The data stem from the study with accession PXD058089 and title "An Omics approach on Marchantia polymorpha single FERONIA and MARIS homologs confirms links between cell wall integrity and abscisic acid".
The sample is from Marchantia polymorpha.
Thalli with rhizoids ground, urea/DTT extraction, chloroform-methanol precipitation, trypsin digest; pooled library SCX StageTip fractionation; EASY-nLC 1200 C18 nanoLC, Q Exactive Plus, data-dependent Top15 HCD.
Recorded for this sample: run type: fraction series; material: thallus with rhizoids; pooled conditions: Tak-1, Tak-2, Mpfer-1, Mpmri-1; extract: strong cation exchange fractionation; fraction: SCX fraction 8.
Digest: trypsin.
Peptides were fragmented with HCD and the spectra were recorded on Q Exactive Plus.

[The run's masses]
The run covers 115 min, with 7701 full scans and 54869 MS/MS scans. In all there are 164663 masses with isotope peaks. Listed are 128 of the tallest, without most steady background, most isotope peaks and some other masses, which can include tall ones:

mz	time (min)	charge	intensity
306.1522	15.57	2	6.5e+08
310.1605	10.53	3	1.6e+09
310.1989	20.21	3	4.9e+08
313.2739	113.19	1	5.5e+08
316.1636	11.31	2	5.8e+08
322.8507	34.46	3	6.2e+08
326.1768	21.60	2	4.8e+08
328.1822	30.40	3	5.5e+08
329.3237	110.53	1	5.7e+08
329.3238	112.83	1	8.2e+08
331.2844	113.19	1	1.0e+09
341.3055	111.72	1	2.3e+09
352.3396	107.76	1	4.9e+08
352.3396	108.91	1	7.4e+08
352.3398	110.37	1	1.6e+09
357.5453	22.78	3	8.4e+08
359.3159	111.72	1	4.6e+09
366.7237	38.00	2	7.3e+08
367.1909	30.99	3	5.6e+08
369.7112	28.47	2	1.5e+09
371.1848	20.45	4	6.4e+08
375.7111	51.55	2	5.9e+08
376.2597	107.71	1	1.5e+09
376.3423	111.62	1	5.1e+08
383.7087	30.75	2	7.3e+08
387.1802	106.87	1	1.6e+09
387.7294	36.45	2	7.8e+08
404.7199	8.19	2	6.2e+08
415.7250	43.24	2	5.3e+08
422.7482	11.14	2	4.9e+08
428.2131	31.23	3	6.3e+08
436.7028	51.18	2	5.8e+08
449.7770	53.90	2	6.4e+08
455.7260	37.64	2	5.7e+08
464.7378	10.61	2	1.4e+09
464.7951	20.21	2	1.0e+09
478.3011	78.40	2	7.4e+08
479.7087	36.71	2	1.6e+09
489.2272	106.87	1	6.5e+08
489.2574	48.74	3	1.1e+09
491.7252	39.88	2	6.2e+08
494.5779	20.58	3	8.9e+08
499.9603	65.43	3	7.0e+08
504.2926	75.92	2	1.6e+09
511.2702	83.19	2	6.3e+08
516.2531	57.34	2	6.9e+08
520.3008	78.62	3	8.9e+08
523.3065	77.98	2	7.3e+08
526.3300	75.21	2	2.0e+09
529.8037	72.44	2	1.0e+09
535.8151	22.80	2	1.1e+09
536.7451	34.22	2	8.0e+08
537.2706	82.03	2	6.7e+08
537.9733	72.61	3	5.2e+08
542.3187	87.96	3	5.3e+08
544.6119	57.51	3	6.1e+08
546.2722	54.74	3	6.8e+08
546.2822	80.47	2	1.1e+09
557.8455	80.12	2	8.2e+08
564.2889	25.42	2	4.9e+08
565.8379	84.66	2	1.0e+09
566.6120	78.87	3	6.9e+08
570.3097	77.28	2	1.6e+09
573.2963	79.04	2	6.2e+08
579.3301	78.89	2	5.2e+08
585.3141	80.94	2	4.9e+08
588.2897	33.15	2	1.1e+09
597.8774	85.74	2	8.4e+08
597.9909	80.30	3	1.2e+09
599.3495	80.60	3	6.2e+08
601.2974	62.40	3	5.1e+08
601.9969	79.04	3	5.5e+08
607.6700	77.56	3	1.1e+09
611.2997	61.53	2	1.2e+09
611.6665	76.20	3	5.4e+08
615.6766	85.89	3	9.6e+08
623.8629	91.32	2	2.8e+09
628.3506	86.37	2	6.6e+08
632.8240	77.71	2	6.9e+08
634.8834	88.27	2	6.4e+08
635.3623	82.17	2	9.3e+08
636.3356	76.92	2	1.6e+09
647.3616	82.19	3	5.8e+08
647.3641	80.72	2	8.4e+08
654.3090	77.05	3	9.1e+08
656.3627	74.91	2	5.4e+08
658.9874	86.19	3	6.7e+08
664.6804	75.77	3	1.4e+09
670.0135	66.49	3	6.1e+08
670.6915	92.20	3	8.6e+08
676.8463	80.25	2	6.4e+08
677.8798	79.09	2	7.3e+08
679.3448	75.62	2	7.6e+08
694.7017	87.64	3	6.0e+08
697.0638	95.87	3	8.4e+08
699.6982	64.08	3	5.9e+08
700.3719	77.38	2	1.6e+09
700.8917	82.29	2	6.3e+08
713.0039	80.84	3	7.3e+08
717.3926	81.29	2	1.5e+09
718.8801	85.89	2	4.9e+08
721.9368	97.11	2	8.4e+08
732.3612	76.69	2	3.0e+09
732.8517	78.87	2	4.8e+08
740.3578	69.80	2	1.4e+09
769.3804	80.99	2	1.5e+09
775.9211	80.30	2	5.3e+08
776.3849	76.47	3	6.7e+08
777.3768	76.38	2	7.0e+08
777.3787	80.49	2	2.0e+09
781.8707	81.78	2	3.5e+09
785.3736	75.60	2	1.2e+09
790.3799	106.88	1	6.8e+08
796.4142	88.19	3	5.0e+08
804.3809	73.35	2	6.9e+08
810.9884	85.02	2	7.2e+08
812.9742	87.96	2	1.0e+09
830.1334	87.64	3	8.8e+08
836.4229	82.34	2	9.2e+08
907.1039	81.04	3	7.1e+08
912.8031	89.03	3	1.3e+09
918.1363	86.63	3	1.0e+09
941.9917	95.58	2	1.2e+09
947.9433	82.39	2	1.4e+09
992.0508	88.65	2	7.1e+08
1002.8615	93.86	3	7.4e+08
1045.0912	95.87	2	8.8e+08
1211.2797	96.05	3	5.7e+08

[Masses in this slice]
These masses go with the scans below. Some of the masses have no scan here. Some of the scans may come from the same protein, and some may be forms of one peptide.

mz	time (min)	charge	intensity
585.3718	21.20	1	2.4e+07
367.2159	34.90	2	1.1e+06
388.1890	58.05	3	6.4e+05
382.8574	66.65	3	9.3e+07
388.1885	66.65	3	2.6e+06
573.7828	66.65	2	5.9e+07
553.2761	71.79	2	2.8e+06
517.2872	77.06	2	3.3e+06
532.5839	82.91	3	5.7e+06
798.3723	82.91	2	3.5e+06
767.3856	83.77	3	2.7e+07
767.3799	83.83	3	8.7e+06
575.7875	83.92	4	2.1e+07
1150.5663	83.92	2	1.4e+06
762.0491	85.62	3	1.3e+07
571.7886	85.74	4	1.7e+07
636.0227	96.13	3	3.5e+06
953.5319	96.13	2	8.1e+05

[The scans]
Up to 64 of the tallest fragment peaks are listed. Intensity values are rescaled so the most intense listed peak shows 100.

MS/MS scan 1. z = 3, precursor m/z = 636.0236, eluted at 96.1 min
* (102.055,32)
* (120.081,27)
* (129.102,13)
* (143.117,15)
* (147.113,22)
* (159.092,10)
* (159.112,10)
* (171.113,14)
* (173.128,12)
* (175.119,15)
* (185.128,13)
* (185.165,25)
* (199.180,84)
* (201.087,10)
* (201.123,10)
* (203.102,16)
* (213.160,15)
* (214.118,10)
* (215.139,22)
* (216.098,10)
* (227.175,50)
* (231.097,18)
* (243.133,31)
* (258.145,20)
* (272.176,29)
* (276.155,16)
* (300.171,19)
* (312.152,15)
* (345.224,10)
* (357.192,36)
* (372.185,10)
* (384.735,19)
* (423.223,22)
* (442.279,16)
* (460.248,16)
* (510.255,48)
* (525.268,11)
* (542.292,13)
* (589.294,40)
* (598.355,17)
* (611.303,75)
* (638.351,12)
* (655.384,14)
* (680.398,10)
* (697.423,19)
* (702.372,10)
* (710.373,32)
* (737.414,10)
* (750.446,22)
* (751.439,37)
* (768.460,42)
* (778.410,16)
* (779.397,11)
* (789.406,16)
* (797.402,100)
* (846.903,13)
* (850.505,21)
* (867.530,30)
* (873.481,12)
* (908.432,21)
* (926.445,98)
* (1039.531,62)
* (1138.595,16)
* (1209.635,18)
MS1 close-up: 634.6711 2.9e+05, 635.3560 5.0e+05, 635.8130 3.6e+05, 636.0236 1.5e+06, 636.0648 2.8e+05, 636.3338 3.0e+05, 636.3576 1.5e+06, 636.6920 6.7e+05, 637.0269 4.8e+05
Peak assignments:
| m/z | ion |
|---|---|
| 147.113 | y1 +K |
| 276.155 | y2 +E |
| 423.223 | y3 +F |
| 510.255 | y4 +S |
| 611.303 | y5 +T |
| 710.373 | y6 +V |
| 797.402 | y7 +S |
| 926.445 | y8 +E |
| 1039.531 | y9 +L |
| 1138.595 | y10 +V |
| 1209.635 | y11 +A |
| 227.175 | b2 +LI |
| 598.355 | b6 |
| 697.423 | b7 +V |
| 768.460 | b8 +A |
| 867.530 | b9 +V |
| 129.102 | y1-18 |
| 258.145 | y2-18 |
| 779.397 | y7-18 |
| 908.432 | y8-18 |
| 680.398 | b7-17 |
| 750.446 | b8-18 |
| 751.439 | b8-17 |
| 850.505 | b9-17 |
| 199.180 | a2 |
| 143.117 | VA-28 internal |
| 171.113 | VA internal |
| 173.128 | VT-28 internal |
| 185.165 | IV-28 internal |
| 201.123 | VT internal |
| 213.160 | IV internal |
| 214.118 | VN internal |
| 215.139 | LE-28 internal |
| 216.098 | NT internal |
| 243.133 | LE internal |
| 372.185 | VNTG internal |
| 102.055 | imm. E |
| 120.081 | imm. F |
Shortlist:
1) LIVNTGVAVLESVTSFEK | almost certain, 99%
Protein: Uncharacterized protein (AXG93_2931s1250, A0A176VX81)

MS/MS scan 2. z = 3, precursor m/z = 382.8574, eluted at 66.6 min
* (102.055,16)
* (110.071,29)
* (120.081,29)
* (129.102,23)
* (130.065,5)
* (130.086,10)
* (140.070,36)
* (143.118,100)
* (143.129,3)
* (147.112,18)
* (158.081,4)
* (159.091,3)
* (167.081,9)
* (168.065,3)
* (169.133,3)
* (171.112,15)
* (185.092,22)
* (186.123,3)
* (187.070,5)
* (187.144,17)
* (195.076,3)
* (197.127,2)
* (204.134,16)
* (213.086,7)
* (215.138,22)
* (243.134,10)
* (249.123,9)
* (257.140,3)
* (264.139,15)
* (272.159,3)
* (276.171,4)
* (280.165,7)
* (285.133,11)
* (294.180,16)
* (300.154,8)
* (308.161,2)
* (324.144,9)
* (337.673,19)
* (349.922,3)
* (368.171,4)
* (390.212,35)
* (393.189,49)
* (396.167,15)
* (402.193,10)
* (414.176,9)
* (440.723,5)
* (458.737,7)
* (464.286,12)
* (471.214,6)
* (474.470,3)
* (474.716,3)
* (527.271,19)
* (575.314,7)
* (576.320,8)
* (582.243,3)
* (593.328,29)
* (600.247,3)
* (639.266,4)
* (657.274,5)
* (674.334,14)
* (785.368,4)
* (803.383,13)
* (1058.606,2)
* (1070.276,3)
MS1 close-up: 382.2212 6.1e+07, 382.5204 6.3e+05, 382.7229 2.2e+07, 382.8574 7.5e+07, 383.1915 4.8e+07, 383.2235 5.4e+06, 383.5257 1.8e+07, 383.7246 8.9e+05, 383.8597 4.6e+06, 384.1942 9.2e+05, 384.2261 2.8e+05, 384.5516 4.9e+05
Peak assignments:
| m/z | ion |
|---|---|
| 147.112 | y1 +K |
| 204.134 | y2 +G |
| 390.212 | y3 +W |
| 527.271 | y4 +H |
| 264.139 | y4^2 |
| 674.334 | y5 +F |
| 337.673 | y5^2 |
| 803.383 | y6 +E |
| 402.193 | y6^2 |
| 458.737 | y7^2 +L |
| 129.102 | y1-18 |
| 130.086 | y1-17 |
| 186.123 | y2-18 |
| 785.368 | y6-18 |
| 393.189 | y6-18^2 |
| 213.086 | b2-18 |
| 102.055 | a1 |
| 396.167 | EFH-18 internal |
| 414.176 | EFH internal |
| 471.214 | FHW internal |
| 110.071 | imm. H |
| 120.081 | imm. F |
| 159.091 | imm. W |
Shortlist:
1) ETLEFHWGK | almost certain, 99%
Protein: superoxide dismutase (AXG93_2550s1230, A0A176VP84)

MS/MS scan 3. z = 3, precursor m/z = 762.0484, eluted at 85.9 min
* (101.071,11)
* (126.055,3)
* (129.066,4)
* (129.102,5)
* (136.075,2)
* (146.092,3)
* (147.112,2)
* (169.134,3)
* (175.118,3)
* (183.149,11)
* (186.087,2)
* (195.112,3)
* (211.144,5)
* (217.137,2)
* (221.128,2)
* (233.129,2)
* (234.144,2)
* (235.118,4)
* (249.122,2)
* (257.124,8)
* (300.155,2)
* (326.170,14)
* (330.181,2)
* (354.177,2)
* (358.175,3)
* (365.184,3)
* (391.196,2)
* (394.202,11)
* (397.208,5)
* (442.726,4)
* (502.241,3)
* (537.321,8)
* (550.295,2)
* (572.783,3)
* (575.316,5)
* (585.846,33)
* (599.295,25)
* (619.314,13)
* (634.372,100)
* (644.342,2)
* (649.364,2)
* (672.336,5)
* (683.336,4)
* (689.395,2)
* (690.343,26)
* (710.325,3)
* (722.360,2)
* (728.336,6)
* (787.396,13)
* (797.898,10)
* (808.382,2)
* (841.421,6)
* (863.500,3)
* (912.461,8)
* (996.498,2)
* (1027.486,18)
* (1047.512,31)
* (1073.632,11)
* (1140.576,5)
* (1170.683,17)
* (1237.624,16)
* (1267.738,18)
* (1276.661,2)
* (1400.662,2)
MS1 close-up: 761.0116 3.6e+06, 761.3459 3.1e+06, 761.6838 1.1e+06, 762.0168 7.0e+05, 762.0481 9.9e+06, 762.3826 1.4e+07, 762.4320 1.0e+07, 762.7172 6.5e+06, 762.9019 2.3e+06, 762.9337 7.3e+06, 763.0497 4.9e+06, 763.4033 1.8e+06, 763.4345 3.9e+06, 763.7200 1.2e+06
Peak assignments:
| m/z | ion |
|---|---|
| 147.112 | y1 +K |
| 234.144 | y2 +S |
| 365.184 | y3 +M |
| 502.241 | y4 +H |
| 599.295 | y5 +P |
| 300.155 | y5^2 |
| 728.336 | y6 +E |
| 841.421 | y7 +L |
| 912.461 | y8 +A |
| 1027.486 | y9 +D |
| 1140.576 | y10 +L |
| 1237.624 | y11 +P |
| 619.314 | y11^2 |
| 797.898 | y14^2 +PPY |
| 391.196 | b3 +KFD |
| 575.316 | b5 +LA |
| 690.343 | b6 +D |
| 787.396 | b7 +P |
| 394.202 | b7^2 |
| 442.726 | b8^2 +P |
| 1047.512 | b9 +Y |
| 572.783 | b10^2 +P |
| 722.360 | b13^2 +LDA |
| 129.102 | y1-18 |
| 710.325 | y6-18 |
| 672.336 | b6-18 |
| 183.149 | PL-28 internal |
| 195.112 | PP internal |
| 211.144 | PL internal |
| 235.118 | PH internal |
| 326.170 | PLD internal |
| 358.175 | PPY internal |
| 397.208 | LADP internal |
| 683.336 | PPYPLD internal |
| 136.075 | imm. Y |
Shortlist:
1) KFDLADPPYPLDALEPHMSK | almost certain, 99%
Protein: superoxide dismutase (AXG93_2550s1230, A0A176VP84)

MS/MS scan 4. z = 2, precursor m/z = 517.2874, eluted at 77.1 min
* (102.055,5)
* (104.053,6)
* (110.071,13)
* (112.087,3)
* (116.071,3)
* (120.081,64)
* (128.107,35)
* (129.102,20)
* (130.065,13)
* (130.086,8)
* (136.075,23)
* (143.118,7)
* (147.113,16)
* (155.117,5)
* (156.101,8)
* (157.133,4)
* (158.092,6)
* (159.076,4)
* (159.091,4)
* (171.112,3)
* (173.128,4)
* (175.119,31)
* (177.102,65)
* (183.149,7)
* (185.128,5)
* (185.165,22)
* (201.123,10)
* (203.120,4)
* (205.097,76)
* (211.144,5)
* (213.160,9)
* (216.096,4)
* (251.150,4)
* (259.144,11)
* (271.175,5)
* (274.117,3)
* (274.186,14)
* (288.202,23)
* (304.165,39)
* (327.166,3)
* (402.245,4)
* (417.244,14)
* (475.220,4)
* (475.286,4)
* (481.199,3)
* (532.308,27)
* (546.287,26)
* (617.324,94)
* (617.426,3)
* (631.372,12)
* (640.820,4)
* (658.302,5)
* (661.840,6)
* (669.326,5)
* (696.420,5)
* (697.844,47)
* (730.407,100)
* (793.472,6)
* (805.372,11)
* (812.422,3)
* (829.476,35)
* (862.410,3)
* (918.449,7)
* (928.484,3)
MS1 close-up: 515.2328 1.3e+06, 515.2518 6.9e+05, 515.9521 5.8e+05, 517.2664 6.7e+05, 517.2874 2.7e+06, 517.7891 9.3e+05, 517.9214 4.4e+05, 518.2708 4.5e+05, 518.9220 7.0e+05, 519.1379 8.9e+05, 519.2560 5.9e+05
Peak assignments:
| m/z | ion |
|---|---|
| 175.119 | y1 +R |
| 288.202 | y2 +L |
| 546.287 | y4 +EE |
| 730.407 | y6 +LA |
| 829.476 | y7 +V |
| 205.097 | b2 +GF |
| 304.165 | b3 +V |
| 417.244 | b4 +L |
| 617.324 | b6 +AE |
| 158.092 | y1-17 |
| 271.175 | y2-17 |
| 177.102 | a2 |
| 157.133 | LA-28 internal |
| 185.128 | LA internal |
| 185.165 | VL-28 internal |
| 213.160 | VL internal |
| 102.055 | imm. E |
| 112.087 | imm. R-17 |
| 120.081 | imm. F |
Shortlist:
1) GFVLAEELR | almost certain, 99%
Protein: CP-type G domain-containing protein (Mp_1g10240, A0AAF6ANK2)
Apparently also in the isolation window: KEDIDGFLVGGASLK/3 at m/z 516.95, with y1 147.113, y5 475.286, y6 532.308, y7 631.372, b6 658.302, b7 805.372, b8 918.449

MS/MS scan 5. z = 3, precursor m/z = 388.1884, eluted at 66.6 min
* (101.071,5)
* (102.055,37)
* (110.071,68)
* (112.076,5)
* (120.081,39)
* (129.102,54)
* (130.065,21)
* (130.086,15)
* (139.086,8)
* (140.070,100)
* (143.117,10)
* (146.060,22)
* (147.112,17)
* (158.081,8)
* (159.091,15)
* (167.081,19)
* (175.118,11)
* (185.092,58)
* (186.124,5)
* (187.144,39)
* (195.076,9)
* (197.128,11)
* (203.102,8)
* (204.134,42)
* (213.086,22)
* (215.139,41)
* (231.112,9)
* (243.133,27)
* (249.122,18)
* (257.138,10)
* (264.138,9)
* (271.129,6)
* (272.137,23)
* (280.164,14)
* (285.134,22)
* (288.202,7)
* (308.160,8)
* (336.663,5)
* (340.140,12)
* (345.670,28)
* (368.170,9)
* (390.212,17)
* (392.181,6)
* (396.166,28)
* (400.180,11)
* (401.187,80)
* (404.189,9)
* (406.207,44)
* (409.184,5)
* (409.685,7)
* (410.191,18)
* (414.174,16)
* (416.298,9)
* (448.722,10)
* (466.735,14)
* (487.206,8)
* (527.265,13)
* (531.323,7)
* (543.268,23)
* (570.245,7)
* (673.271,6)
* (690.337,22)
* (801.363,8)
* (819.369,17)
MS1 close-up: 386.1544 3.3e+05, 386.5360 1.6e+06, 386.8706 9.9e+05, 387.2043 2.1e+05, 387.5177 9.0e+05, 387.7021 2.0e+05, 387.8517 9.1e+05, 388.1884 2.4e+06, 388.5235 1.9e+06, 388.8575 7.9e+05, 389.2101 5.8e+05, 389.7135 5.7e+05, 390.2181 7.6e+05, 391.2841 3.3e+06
Against scan 2, the neutral mass is about 15.99 Da heavier. Shared peaks include that scan's y1 and y2. Moved by the same mass, divided by the ion's charge: scan 2's y3 to 406.207, y4 to 543.268, y4^2 to 272.137, y5 to 690.337, y5^2 to 345.670.
Peak assignments:
| m/z | ion |
|---|---|
| 147.112 | y1 +K |
| 204.134 | y2 +G |
| 406.207 | y3 +W(+15.99) |
| 543.268 | y4 +H |
| 272.137 | y4^2 |
| 690.337 | y5 +F |
| 345.670 | y5^2 |
| 819.369 | y6 +E |
| 410.191 | y6^2 |
| 466.735 | y7^2 +L |
| 129.102 | y1-18 |
| 130.086 | y1-17 |
| 186.124 | y2-18 |
| 801.363 | y6-18 |
| 401.187 | y6-18^2 |
| 213.086 | b2-18 |
| 102.055 | a1 |
| 203.102 | a2 |
| 187.144 | TL-28 internal |
| 197.128 | TL-18 internal |
| 215.139 | TL internal |
| 243.133 | LE internal |
| 257.138 | FH-28 internal |
| 285.134 | FH internal |
| 340.140 | HW(+15.99) internal |
| 396.166 | EFH-18 internal |
| 414.174 | EFH internal |
| 487.206 | FHW(+15.99) internal |
| 110.071 | imm. H |
| 120.081 | imm. F |
| 159.091 | imm. W |
Shortlist:
1) ETLEFHW(+15.99)GK | about even, 60%
2) ETLEFH(+15.99)WGK | less likely, 10%
Positional isomers that this scan does not fully resolve.
Protein: superoxide dismutase (AXG93_2550s1230, A0A176VP84), if the peptide is right

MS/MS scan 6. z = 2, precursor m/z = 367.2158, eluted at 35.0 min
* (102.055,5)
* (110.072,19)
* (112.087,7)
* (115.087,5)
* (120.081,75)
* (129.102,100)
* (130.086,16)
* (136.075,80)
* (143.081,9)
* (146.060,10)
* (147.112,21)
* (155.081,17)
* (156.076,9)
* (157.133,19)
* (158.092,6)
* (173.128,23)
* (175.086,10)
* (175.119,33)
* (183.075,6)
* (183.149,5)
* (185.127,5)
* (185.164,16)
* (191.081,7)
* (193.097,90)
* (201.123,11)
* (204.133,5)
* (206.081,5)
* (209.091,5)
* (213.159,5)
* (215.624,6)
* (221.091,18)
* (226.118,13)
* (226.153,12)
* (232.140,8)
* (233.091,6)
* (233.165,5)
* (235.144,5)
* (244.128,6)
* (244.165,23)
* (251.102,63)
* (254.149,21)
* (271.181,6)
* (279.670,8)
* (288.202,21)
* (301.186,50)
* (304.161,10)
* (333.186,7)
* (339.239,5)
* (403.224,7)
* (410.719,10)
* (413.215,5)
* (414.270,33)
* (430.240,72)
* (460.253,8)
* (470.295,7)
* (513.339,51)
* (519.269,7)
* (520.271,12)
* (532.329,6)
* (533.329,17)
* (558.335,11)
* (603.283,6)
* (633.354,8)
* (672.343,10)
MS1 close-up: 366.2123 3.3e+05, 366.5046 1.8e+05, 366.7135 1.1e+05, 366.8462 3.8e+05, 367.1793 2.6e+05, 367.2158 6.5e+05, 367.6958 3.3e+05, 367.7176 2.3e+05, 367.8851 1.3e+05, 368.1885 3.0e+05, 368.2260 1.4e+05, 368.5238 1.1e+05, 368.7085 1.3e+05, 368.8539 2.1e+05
Peak assignments:
| m/z | ion |
|---|---|
| 147.112 | y1 +K |
| 244.165 | y2 +P |
| 301.186 | y3 +G |
| 414.270 | y4 +I |
| 513.339 | y5 +V |
| 221.091 | b2 +GY |
| 129.102 | y1-18 |
| 130.086 | y1-17 |
| 226.153 | y2-18 |
| 193.097 | a2 |
| 136.075 | imm. Y |
Shortlist:
1) GYVIGPK | highly likely, 85%
Protein: CP-type G domain-containing protein (Mp_1g10240, A0AAF6ANK2)

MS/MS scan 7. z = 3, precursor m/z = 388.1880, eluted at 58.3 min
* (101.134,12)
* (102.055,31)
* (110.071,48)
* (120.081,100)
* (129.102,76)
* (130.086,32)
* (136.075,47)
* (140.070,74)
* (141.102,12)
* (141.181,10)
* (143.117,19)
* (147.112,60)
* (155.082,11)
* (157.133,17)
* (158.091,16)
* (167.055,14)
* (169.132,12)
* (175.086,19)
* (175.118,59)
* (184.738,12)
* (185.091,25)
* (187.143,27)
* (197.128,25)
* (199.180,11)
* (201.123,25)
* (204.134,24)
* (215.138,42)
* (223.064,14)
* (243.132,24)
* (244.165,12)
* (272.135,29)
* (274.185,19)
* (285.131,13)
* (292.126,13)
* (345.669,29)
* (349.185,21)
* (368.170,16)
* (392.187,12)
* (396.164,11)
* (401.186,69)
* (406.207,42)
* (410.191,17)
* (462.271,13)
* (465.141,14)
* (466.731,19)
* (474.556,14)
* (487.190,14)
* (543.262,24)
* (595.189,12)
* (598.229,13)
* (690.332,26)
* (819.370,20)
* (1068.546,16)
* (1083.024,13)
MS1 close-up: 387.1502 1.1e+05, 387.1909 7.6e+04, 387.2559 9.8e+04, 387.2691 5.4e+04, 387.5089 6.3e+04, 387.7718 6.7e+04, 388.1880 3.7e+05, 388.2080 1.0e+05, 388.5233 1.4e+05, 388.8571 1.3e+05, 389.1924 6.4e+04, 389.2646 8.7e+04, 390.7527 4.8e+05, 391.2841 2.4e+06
Compared with scan 2, this peptide measures about 15.99 Da heavier. The peaks in common include scan 2's y1 and y2. Shifted by that mass, divided by the ion's charge: scan 2's y3 to 406.207, y4 to 543.262, y4^2 to 272.135, y5 to 690.332, y5^2 to 345.669.
Peak assignments:
| m/z | ion |
|---|---|
| 147.112 | y1 +K |
| 204.134 | y2 +G |
| 406.207 | y3 +W(+15.99) |
| 543.262 | y4 +H |
| 272.135 | y4^2 |
| 690.332 | y5 +F |
| 345.669 | y5^2 |
| 819.370 | y6 +E |
| 410.191 | y6^2 |
| 466.731 | y7^2 +L |
| 129.102 | y1-18 |
| 130.086 | y1-17 |
| 401.186 | y6-18^2 |
| 102.055 | a1 |
| 187.143 | TL-28 internal |
| 197.128 | TL-18 internal |
| 215.138 | TL internal |
| 243.132 | LE internal |
| 285.131 | FH internal |
| 110.071 | imm. H |
| 120.081 | imm. F |
Shortlist:
1) ETLEFHW(+15.99)GK | more likely than not, 75%
Protein: superoxide dismutase (AXG93_2550s1230, A0A176VP84), if the peptide is right

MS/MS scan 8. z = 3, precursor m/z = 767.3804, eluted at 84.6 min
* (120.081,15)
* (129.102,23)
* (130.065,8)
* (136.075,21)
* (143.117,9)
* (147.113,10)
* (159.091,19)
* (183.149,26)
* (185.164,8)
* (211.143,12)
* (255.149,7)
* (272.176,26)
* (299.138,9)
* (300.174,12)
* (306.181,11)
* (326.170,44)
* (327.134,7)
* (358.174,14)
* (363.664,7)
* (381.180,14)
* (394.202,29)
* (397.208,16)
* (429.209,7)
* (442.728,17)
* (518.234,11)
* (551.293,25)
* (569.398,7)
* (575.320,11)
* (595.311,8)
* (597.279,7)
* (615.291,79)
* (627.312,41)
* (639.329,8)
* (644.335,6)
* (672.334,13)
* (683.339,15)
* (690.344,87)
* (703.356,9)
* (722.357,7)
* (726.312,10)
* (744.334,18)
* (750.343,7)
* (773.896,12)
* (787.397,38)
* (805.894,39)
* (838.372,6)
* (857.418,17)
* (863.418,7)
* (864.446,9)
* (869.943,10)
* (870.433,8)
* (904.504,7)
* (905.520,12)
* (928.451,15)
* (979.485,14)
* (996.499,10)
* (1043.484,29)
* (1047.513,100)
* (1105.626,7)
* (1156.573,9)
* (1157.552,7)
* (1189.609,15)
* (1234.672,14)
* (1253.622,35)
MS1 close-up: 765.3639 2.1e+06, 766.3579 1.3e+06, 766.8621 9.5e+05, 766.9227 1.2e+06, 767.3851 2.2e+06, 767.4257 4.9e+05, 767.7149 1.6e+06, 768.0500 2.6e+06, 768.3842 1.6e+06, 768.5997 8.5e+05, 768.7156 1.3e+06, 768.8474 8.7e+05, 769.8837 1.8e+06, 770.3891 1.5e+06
Relative to scan 3, this peptide measures about 16.00 Da heavier. Recurring here: scan 3's b5, b6, b7, b7^2, b8^2, b9, b13^2 and y1. Moved by the same mass: that scan's y3 to 381.180, y4 to 518.234, y5 to 615.291, y6 to 744.334, y7 to 857.418.
Peak assignments:
| m/z | ion |
|---|---|
| 147.113 | y1 +K |
| 381.180 | y3 +M(+15.99)S |
| 518.234 | y4 +H |
| 615.291 | y5 +P |
| 744.334 | y6 +E |
| 857.418 | y7 +L |
| 429.209 | y7^2 |
| 928.451 | y8 +A |
| 1043.484 | y9 +D |
| 1156.573 | y10 +L |
| 1253.622 | y11 +P |
| 627.312 | y11^2 |
| 805.894 | y14^2 +PPY |
| 863.418 | y15^2 +D |
| 575.320 | b5 |
| 690.344 | b6 +D |
| 787.397 | b7 +P |
| 394.202 | b7^2 |
| 442.728 | b8^2 +P |
| 1047.513 | b9 +Y |
| 722.357 | b13^2 |
| 129.102 | y1-18 |
| 551.293 | y5-64 |
| 597.279 | y5-18 |
| 363.664 | y6-18^2 |
| 979.485 | y9-64 |
| 595.311 | y11-64^2 |
| 773.896 | y14-64^2 |
| 672.334 | b6-18 |
| 183.149 | PL-28 internal |
| 211.143 | PL internal |
| 326.170 | PLD internal |
| 358.174 | PPY internal |
| 397.208 | LADP internal |
| 639.329 | PLDALE internal |
| 683.339 | PPYPLD internal |
| 120.081 | imm. F |
| 136.075 | imm. Y |
Shortlist:
1) KFDLADPPYPLDALEPHM(+15.99)SK | almost certain, 98%
Protein: superoxide dismutase (AXG93_2550s1230, A0A176VP84)

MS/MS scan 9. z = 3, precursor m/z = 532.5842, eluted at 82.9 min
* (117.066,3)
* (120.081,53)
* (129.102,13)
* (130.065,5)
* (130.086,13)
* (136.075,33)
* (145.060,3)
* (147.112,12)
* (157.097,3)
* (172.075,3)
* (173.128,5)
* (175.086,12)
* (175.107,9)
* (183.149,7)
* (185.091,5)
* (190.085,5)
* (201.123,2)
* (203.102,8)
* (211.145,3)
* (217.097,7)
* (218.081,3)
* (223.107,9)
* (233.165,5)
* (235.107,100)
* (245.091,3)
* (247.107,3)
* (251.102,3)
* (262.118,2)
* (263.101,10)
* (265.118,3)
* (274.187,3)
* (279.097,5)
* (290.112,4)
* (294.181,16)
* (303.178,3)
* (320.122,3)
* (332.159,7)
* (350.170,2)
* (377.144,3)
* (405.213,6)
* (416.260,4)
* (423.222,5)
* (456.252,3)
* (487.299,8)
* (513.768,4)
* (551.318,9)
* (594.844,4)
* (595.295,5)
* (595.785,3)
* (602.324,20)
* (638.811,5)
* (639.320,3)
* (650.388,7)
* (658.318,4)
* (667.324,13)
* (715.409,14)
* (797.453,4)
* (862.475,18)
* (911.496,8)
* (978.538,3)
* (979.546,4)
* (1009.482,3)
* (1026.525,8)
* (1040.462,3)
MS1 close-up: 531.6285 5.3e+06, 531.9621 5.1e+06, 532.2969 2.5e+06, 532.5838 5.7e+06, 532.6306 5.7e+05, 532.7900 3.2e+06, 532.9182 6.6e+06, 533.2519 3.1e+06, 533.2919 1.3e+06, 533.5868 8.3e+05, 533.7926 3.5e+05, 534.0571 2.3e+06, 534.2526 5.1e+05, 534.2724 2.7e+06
Peak assignments:
| m/z | ion |
|---|---|
| 147.112 | y1 +K |
| 294.181 | y2 +F |
| 423.222 | y3 +E |
| 551.318 | y4 +K |
| 650.388 | y5 +V |
| 797.453 | y6 +F |
| 911.496 | y7 +N |
| 456.252 | y7^2 |
| 1026.525 | y8 +D |
| 513.768 | y8^2 |
| 595.295 | y9^2 +Y |
| 638.811 | y10^2 +S |
| 667.324 | y11^2 +G |
| 263.101 | b2 +DF |
| 320.122 | b3 +G |
| 129.102 | y1-18 |
| 130.086 | y1-17 |
| 405.213 | y3-18 |
| 658.318 | y11-18^2 |
| 245.091 | b2-18 |
| 235.107 | a2 |
| 117.066 | GS-28 internal |
| 145.060 | GS internal |
| 223.107 | SY-28 internal |
| 251.102 | SY internal |
| 262.118 | NF internal |
| 279.097 | YD internal |
| 377.144 | DNF internal |
| 120.081 | imm. F |
| 136.075 | imm. Y |
Shortlist:
1) DFGSYDNFVKEFK | almost certain, 99%
Protein: superoxide dismutase (AXG93_2550s1230, A0A176VP84)

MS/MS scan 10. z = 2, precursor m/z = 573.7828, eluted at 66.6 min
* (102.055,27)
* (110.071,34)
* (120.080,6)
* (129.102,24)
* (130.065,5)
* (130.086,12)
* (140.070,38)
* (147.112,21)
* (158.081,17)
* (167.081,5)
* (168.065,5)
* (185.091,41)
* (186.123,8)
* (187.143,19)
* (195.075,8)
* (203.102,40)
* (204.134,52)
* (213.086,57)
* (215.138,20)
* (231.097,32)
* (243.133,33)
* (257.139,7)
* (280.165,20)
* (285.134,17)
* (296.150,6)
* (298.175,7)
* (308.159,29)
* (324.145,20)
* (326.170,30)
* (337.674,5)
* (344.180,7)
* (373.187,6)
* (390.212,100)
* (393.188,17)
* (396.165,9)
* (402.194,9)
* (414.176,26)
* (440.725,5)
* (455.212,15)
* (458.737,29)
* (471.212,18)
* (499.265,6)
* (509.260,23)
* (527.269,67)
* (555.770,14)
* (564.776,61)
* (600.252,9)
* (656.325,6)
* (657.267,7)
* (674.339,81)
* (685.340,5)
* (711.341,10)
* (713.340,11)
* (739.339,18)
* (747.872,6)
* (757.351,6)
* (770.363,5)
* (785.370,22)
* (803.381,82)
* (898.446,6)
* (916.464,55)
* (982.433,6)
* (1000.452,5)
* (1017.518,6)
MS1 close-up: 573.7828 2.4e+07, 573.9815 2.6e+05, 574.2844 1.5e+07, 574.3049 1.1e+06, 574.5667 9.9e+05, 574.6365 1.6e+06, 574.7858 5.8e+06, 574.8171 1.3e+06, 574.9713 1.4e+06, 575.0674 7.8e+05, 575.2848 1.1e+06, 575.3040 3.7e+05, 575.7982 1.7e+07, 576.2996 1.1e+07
The same neutral mass as scan 2, in a different charge state and at about the same time. Recurring here: scan 2's y2, y3, y4, y5, y5^2, y6, y6^2 and y7^2.
Peak assignments:
| m/z | ion |
|---|---|
| 147.112 | y1 +K |
| 204.134 | y2 +G |
| 390.212 | y3 +W |
| 527.269 | y4 +H |
| 674.339 | y5 +F |
| 337.674 | y5^2 |
| 803.381 | y6 +E |
| 402.194 | y6^2 |
| 916.464 | y7 +L |
| 458.737 | y7^2 |
| 1017.518 | y8 +T |
| 509.260 | y8^2 |
| 231.097 | b2 +ET |
| 344.180 | b3 +L |
| 757.351 | b6 +EFH |
| 1000.452 | b8 +WG |
| 129.102 | y1-18 |
| 130.086 | y1-17 |
| 186.123 | y2-18 |
| 373.187 | y3-17 |
| 785.370 | y6-18 |
| 393.188 | y6-18^2 |
| 898.446 | y7-18 |
| 213.086 | b2-18 |
| 326.170 | b3-18 |
| 455.212 | b4-18 |
| 739.339 | b6-18 |
| 982.433 | b8-18 |
| 102.055 | a1 |
| 203.102 | a2 |
| 564.776 | parent-18^2 |
| 187.143 | TL-28 internal |
| 215.138 | TL internal |
| 243.133 | LE internal |
| 257.139 | FH-28 internal |
| 285.134 | FH internal |
| 296.150 | HW-28 internal |
| 324.145 | HW internal |
| 396.165 | EFH-18 internal |
| 414.176 | EFH internal |
| 471.212 | FHW internal |
| 600.252 | EFHW internal |
| 110.071 | imm. H |
| 120.080 | imm. F |
Shortlist:
1) ETLEFHWGK | almost certain, 99%
Protein: superoxide dismutase (AXG93_2550s1230, A0A176VP84)

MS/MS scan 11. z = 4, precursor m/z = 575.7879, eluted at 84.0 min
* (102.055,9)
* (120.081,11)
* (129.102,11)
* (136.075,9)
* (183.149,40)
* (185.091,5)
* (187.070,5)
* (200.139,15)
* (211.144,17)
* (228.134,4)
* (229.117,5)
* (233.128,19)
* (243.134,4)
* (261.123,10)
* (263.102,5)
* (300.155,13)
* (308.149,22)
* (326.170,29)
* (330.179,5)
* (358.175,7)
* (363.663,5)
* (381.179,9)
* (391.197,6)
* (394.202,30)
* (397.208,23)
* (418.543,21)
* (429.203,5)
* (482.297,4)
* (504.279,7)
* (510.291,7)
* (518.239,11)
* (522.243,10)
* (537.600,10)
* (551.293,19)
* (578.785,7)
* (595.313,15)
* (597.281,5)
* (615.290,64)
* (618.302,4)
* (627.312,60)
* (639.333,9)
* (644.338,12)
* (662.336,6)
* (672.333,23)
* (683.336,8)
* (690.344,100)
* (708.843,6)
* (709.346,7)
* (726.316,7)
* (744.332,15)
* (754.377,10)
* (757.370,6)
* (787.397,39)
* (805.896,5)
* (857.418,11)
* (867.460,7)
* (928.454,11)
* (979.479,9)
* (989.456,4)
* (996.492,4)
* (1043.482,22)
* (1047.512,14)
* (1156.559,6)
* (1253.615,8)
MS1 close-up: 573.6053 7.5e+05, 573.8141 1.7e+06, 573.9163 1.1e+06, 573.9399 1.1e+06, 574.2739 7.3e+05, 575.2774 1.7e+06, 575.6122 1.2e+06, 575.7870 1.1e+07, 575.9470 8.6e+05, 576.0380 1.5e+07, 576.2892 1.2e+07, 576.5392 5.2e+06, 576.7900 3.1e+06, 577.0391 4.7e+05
The same neutral mass as scan 8, at another charge. Recurring here: scan 8's y6, y7, y8, y9, y10, y11, y11^2 and y14^2.
Peak assignments:
| m/z | ion |
|---|---|
| 381.179 | y3 +M(+15.99)SK |
| 518.239 | y4 +H |
| 615.290 | y5 +P |
| 308.149 | y5^2 |
| 744.332 | y6 +E |
| 857.418 | y7 +L |
| 928.454 | y8 +A |
| 1043.482 | y9 +D |
| 522.243 | y9^2 |
| 1156.559 | y10 +L |
| 578.785 | y10^2 |
| 1253.615 | y11 +P |
| 627.312 | y11^2 |
| 418.543 | y11^3 |
| 708.843 | y12^2 +Y |
| 757.370 | y13^2 +P |
| 805.896 | y14^2 +P |
| 537.600 | y14^3 |
| 391.197 | b3 +KFD |
| 504.279 | b4 +L |
| 690.344 | b6 +AD |
| 787.397 | b7 +P |
| 394.202 | b7^2 |
| 1047.512 | b9 +PY |
| 129.102 | y1-18 |
| 551.293 | y5-64 |
| 597.281 | y5-18 |
| 726.316 | y6-18 |
| 363.663 | y6-18^2 |
| 979.479 | y9-64 |
| 595.313 | y11-64^2 |
| 618.302 | y11-18^2 |
| 672.333 | b6-18 |
| 183.149 | PL-28 internal |
| 187.070 | AD internal |
| 211.144 | PL internal |
| 229.117 | DL internal |
| 233.128 | PY-28 internal |
| 243.134 | LE internal |
| 261.123 | PY internal |
| 263.102 | FD internal |
| 300.155 | DLA internal |
| 326.170 | PLD internal |
| 358.175 | PPY internal |
| 397.208 | LADP internal |
| 510.291 | PLDAL internal |
| 639.333 | PLDALE internal |
| 683.336 | PPYPLD internal |
| 102.055 | imm. E |
| 120.081 | imm. F |
| 136.075 | imm. Y |
| 709.346 | y12^2+i |
Shortlist:
1) KFDLADPPYPLDALEPHM(+15.99)SK | almost certain, 98%
Protein: superoxide dismutase (AXG93_2550s1230, A0A176VP84)

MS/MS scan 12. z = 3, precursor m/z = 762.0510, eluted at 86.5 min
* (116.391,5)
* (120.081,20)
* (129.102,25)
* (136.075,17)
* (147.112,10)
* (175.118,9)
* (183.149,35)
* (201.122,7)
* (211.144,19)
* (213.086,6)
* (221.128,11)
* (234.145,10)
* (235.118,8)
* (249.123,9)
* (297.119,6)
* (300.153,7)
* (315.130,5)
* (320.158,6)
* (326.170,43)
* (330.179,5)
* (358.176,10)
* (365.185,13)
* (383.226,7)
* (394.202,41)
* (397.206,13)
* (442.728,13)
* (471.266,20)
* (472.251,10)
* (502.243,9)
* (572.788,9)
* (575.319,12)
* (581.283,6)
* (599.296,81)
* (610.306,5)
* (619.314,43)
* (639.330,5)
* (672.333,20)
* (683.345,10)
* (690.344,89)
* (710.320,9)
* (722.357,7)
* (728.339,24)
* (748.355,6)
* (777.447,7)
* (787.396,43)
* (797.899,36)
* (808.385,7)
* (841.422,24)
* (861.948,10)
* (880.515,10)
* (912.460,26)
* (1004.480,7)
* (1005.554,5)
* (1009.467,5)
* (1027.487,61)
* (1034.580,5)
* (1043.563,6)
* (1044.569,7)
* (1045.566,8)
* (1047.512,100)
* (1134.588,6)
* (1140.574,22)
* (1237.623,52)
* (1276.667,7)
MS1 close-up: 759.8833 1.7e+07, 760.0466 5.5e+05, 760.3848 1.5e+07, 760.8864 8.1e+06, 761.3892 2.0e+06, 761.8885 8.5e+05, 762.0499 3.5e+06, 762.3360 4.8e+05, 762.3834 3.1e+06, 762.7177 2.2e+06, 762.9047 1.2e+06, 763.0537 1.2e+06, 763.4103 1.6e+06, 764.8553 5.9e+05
Same precursor as scan 3. The peaks in common include that scan's y6, y7, y8, y9, y10, y11, y11^2 and y14^2.
Peak assignments:
| m/z | ion |
|---|---|
| 147.112 | y1 +K |
| 234.145 | y2 +S |
| 365.185 | y3 +M |
| 502.243 | y4 +H |
| 599.296 | y5 +P |
| 300.153 | y5^2 |
| 728.339 | y6 +E |
| 841.422 | y7 +L |
| 912.460 | y8 +A |
| 1027.487 | y9 +D |
| 1140.574 | y10 +L |
| 1237.623 | y11 +P |
| 619.314 | y11^2 |
| 797.899 | y14^2 +PPY |
| 575.319 | b5 |
| 690.344 | b6 +D |
| 787.396 | b7 +P |
| 394.202 | b7^2 |
| 442.728 | b8^2 +P |
| 1047.512 | b9 +Y |
| 572.788 | b10^2 +P |
| 722.357 | b13^2 +LDA |
| 129.102 | y1-18 |
| 581.283 | y5-18 |
| 1009.467 | y9-18 |
| 610.306 | y11-18^2 |
| 672.333 | b6-18 |
| 183.149 | PL-28 internal |
| 211.144 | PL internal |
| 213.086 | DP internal |
| 235.118 | PH internal |
| 326.170 | PLD internal |
| 358.176 | PPY internal |
| 397.206 | LADP internal |
| 639.330 | PLDALE internal |
| 120.081 | imm. F |
| 136.075 | imm. Y |
Shortlist:
1) KFDLADPPYPLDALEPHMSK | almost certain, 99%
Protein: superoxide dismutase (AXG93_2550s1230, A0A176VP84)

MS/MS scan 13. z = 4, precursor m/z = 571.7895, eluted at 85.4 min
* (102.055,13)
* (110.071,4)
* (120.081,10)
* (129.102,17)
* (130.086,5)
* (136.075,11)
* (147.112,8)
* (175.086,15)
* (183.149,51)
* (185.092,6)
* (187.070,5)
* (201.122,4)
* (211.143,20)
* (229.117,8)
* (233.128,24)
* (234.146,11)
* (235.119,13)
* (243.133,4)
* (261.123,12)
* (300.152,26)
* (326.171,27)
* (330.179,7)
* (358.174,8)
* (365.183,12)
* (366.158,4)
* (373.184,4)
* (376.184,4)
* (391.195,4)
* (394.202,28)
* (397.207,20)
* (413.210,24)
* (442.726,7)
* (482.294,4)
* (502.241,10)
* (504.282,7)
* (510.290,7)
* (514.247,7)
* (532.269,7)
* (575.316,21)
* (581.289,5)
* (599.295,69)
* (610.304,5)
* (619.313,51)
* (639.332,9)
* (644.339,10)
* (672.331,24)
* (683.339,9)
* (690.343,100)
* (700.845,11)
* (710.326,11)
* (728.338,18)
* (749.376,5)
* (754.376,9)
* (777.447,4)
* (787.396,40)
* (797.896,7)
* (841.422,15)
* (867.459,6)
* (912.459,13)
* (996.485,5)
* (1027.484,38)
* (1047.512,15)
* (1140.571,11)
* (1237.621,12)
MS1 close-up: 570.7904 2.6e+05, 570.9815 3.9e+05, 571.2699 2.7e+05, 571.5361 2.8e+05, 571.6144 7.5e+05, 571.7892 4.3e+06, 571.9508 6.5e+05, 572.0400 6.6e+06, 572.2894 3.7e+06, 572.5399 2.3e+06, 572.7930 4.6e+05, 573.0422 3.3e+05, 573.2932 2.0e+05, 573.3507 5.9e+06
Same neutral mass as scan 12, at another charge. The peaks in common include scan 12's y6, y7, y8, y9, y10, y11, y11^2 and y14^2.
Peak assignments:
| m/z | ion |
|---|---|
| 147.112 | y1 +K |
| 234.146 | y2 +S |
| 365.183 | y3 +M |
| 502.241 | y4 +H |
| 599.295 | y5 +P |
| 300.152 | y5^2 |
| 728.338 | y6 +E |
| 841.422 | y7 +L |
| 912.459 | y8 +A |
| 1027.484 | y9 +D |
| 514.247 | y9^2 |
| 1140.571 | y10 +L |
| 1237.621 | y11 +P |
| 619.313 | y11^2 |
| 413.210 | y11^3 |
| 700.845 | y12^2 +Y |
| 749.376 | y13^2 +P |
| 797.896 | y14^2 +P |
| 532.269 | y14^3 |
| 391.195 | b3 +KFD |
| 504.282 | b4 +L |
| 575.316 | b5 +A |
| 690.343 | b6 +D |
| 787.396 | b7 +P |
| 394.202 | b7^2 |
| 442.726 | b8^2 +P |
| 1047.512 | b9 +Y |
| 129.102 | y1-18 |
| 130.086 | y1-17 |
| 581.289 | y5-18 |
| 710.326 | y6-18 |
| 610.304 | y11-18^2 |
| 373.184 | b3-18 |
| 672.331 | b6-18 |
| 183.149 | PL-28 internal |
| 187.070 | AD internal |
| 201.122 | DL-28 internal |
| 211.143 | PL internal |
| 229.117 | DL internal |
| 233.128 | PY-28 internal |
| 235.119 | PH internal |
| 243.133 | LE internal |
| 261.123 | PY internal |
| 326.171 | PLD internal |
| 358.174 | PPY internal |
| 366.158 | PHM internal |
| 376.184 | FDL internal |
| 397.207 | LADP internal |
| 510.290 | PLDAL internal |
| 639.332 | PLDALE internal |
| 683.339 | PPYPLD internal |
| 102.055 | imm. E |
| 110.071 | imm. H |
| 120.081 | imm. F |
| 136.075 | imm. Y |
Shortlist:
1) KFDLADPPYPLDALEPHMSK | almost certain, 99%
Protein: superoxide dismutase (AXG93_2550s1230, A0A176VP84)

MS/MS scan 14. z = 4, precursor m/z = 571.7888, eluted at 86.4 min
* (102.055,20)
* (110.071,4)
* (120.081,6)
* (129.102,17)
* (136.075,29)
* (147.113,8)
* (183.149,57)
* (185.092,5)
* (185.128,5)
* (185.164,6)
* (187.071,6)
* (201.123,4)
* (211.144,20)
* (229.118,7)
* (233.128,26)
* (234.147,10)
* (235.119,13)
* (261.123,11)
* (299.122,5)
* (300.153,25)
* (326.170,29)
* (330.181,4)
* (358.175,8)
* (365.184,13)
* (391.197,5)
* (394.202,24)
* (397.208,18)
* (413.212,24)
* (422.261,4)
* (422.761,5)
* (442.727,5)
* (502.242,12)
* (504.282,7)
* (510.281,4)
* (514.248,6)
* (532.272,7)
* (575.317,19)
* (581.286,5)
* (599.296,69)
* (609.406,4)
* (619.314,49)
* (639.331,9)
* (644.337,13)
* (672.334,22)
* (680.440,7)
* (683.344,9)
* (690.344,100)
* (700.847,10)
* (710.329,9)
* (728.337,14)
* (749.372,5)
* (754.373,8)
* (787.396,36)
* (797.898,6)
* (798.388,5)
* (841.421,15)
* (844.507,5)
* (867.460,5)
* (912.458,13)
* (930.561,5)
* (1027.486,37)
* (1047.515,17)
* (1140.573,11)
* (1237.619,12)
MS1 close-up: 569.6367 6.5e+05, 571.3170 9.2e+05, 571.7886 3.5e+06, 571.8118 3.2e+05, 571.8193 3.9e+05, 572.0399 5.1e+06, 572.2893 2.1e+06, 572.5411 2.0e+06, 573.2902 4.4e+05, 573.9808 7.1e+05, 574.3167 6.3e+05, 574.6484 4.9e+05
Same neutral mass as scan 3, in a different charge state and at about the same time. Shared peaks include scan 3's y6, y7, y8, y9, y10, y11, y11^2 and y14^2.
Peak assignments:
| m/z | ion |
|---|---|
| 147.113 | y1 +K |
| 234.147 | y2 +S |
| 365.184 | y3 +M |
| 502.242 | y4 +H |
| 599.296 | y5 +P |
| 300.153 | y5^2 |
| 728.337 | y6 +E |
| 841.421 | y7 +L |
| 912.458 | y8 +A |
| 1027.486 | y9 +D |
| 514.248 | y9^2 |
| 1140.573 | y10 +L |
| 1237.619 | y11 +P |
| 619.314 | y11^2 |
| 413.212 | y11^3 |
| 700.847 | y12^2 +Y |
| 749.372 | y13^2 +P |
| 797.898 | y14^2 +P |
| 532.272 | y14^3 |
| 391.197 | b3 +KFD |
| 504.282 | b4 +L |
| 575.317 | b5 +A |
| 690.344 | b6 +D |
| 787.396 | b7 +P |
| 394.202 | b7^2 |
| 442.727 | b8^2 +P |
| 1047.515 | b9 +Y |
| 129.102 | y1-18 |
| 581.286 | y5-18 |
| 710.329 | y6-18 |
| 672.334 | b6-18 |
| 183.149 | PL-28 internal |
| 185.128 | LA internal |
| 187.071 | AD internal |
| 201.123 | DL-28 internal |
| 211.144 | PL internal |
| 229.118 | DL internal |
| 233.128 | PY-28 internal |
| 235.119 | PH internal |
| 261.123 | PY internal |
| 326.170 | PLD internal |
| 358.175 | PPY internal |
| 397.208 | LADP internal |
| 639.331 | PLDALE internal |
| 102.055 | imm. E |
| 110.071 | imm. H |
| 120.081 | imm. F |
| 136.075 | imm. Y |
Shortlist:
1) KFDLADPPYPLDALEPHMSK | almost certain, 99%
Protein: superoxide dismutase (AXG93_2550s1230, A0A176VP84)

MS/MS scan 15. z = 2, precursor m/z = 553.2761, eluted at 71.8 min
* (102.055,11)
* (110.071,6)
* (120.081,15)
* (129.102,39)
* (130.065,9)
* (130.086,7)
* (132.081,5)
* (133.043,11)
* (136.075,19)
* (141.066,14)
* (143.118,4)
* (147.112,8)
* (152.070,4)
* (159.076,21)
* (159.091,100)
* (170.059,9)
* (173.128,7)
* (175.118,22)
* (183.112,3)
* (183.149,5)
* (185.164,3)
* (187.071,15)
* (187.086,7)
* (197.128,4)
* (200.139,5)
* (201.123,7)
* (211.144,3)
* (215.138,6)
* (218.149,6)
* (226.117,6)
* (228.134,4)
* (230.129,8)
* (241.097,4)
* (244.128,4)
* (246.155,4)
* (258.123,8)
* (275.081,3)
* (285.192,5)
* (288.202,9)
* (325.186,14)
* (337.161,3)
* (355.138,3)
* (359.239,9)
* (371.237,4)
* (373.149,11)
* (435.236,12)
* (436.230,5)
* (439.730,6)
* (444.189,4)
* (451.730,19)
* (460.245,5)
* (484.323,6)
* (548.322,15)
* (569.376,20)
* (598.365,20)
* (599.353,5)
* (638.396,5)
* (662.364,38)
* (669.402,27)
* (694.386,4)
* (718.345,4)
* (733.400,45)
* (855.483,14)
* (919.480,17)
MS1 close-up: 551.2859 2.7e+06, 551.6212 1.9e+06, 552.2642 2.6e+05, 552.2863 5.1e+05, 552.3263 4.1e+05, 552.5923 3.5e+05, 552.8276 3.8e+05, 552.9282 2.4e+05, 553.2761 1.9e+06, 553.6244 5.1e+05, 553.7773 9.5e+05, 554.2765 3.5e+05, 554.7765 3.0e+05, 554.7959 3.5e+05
Peak assignments:
| m/z | ion |
|---|---|
| 175.118 | y1 +R |
| 288.202 | y2 +L |
| 435.236 | y3 +M(+15.99) |
| 548.322 | y4 +L |
| 662.364 | y5 +N |
| 733.400 | y6 +A |
| 919.480 | y7 +W |
| 460.245 | y7^2 |
| 187.071 | b2 +GE |
| 373.149 | b3 +W |
| 444.189 | b4 +A |
| 371.237 | y3-64 |
| 484.323 | y4-64 |
| 598.365 | y5-64 |
| 669.402 | y6-64 |
| 855.483 | y7-64 |
| 451.730 | y7-17^2 |
| 355.138 | b3-18 |
| 159.076 | a2 |
| 200.139 | NL-28 internal |
| 228.134 | NL internal |
| 230.129 | WA-28 internal |
| 258.123 | WA internal |
| 102.055 | imm. E |
| 159.091 | imm. W |
Shortlist:
1) GEWANLM(+15.99)LR | almost certain, 99%
Protein: Uncharacterized protein (AXG93_2931s1250, A0A176VX81)

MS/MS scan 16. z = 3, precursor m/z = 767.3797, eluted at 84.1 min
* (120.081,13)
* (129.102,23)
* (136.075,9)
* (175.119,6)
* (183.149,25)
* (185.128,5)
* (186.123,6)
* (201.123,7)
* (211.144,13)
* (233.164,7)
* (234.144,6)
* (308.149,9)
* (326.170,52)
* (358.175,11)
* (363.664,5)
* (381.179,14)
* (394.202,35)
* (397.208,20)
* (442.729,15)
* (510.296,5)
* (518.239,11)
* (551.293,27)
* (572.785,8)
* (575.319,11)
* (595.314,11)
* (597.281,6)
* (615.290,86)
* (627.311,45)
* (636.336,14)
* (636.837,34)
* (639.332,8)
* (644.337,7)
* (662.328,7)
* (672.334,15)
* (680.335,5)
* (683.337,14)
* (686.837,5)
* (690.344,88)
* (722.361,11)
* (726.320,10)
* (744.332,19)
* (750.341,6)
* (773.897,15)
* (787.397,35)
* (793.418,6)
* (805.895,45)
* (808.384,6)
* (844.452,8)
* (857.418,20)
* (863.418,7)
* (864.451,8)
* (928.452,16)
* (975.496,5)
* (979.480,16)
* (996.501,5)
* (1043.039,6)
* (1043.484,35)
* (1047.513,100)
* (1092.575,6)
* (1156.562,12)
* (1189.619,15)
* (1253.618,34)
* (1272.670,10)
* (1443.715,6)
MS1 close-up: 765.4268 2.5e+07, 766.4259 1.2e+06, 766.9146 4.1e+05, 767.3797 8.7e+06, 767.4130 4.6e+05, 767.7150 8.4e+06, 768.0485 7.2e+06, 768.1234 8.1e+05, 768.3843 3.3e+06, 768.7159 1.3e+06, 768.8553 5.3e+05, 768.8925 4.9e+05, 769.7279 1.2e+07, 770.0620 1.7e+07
The same precursor as scan 8. The peaks in common include scan 8's y7, y8, y9, y10, y11, y11^2, y14^2 and y15^2.
Peak assignments:
| m/z | ion |
|---|---|
| 234.144 | y2 +SK |
| 381.179 | y3 +M(+15.99) |
| 518.239 | y4 +H |
| 615.290 | y5 +P |
| 308.149 | y5^2 |
| 744.332 | y6 +E |
| 857.418 | y7 +L |
| 928.452 | y8 +A |
| 1043.484 | y9 +D |
| 1156.562 | y10 +L |
| 1253.618 | y11 +P |
| 627.311 | y11^2 |
| 805.895 | y14^2 +PPY |
| 863.418 | y15^2 +D |
| 575.319 | b5 |
| 690.344 | b6 +D |
| 787.397 | b7 +P |
| 394.202 | b7^2 |
| 442.729 | b8^2 +P |
| 1047.513 | b9 +Y |
| 572.785 | b10^2 +P |
| 686.837 | b12^2 +LD |
| 1443.715 | b13 +A |
| 722.361 | b13^2 |
| 129.102 | y1-18 |
| 551.293 | y5-64 |
| 597.281 | y5-18 |
| 680.335 | y6-64 |
| 726.320 | y6-18 |
| 363.664 | y6-18^2 |
| 793.418 | y7-64 |
| 864.451 | y8-64 |
| 979.480 | y9-64 |
| 1189.619 | y11-64 |
| 595.314 | y11-64^2 |
| 773.897 | y14-64^2 |
| 672.334 | b6-18 |
| 183.149 | PL-28 internal |
| 185.128 | LA internal |
| 211.144 | PL internal |
| 326.170 | PLD internal |
| 358.175 | PPY internal |
| 397.208 | LADP internal |
| 639.332 | PLDALE internal |
| 683.337 | PPYPLD internal |
| 120.081 | imm. F |
| 136.075 | imm. Y |
Shortlist:
1) KFDLADPPYPLDALEPHM(+15.99)SK | almost certain, 98%
Protein: superoxide dismutase (AXG93_2550s1230, A0A176VP84)

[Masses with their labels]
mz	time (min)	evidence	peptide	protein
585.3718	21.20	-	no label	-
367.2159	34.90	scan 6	GYVIGPK	CP-type G domain-containing protein (A0AAF6ANK2)
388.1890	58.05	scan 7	ETLEFHW(+15.99)GK (uncertain)	superoxide dismutase (A0A176VP84), if the peptide is right
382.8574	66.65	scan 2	ETLEFHWGK	superoxide dismutase (A0A176VP84)
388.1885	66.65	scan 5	ETLEFHW(+15.99)GK (uncertain)	superoxide dismutase (A0A176VP84), if the peptide is right
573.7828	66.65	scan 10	ETLEFHWGK	superoxide dismutase (A0A176VP84)
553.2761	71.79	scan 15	GEWANLM(+15.99)LR	Uncharacterized protein (A0A176VX81)
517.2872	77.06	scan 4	GFVLAEELR	CP-type G domain-containing protein (A0AAF6ANK2)
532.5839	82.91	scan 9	DFGSYDNFVKEFK	superoxide dismutase (A0A176VP84)
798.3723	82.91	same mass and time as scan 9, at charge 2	DFGSYDNFVKEFK	superoxide dismutase (A0A176VP84)
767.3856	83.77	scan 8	KFDLADPPYPLDALEPHM(+15.99)SK	superoxide dismutase (A0A176VP84)
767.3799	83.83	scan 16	KFDLADPPYPLDALEPHM(+15.99)SK	superoxide dismutase (A0A176VP84)
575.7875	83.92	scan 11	KFDLADPPYPLDALEPHM(+15.99)SK	superoxide dismutase (A0A176VP84)
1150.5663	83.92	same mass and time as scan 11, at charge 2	KFDLADPPYPLDALEPHM(+15.99)SK	superoxide dismutase (A0A176VP84)
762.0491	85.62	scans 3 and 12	KFDLADPPYPLDALEPHMSK	superoxide dismutase (A0A176VP84)
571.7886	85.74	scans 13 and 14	KFDLADPPYPLDALEPHMSK	superoxide dismutase (A0A176VP84)
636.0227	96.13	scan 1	LIVNTGVAVLESVTSFEK	Uncharacterized protein (A0A176VX81)
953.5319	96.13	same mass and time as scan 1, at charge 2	LIVNTGVAVLESVTSFEK	Uncharacterized protein (A0A176VX81)

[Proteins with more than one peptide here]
- Scans 1 and 15: 2 peptides of Uncharacterized protein (AXG93_2931s1250, A0A176VX81). These scans cover residues 279-296 and 306-314 of its 395 residues.
- Scans 2, 3, 8, 9, 10, 11, 12, 13, 14 and 16: 3 peptides of superoxide dismutase (AXG93_2550s1230, A0A176VP84). These scans cover residues 43-71 and 146-158 of its 1035 residues. Scans 5 and 7 may belong here too.
- Scans 4 and 6: 2 peptides of CP-type G domain-containing protein (Mp_1g10240, A0AAF6ANK2). These scans cover residues 275-283 and 478-484 of its 737 residues.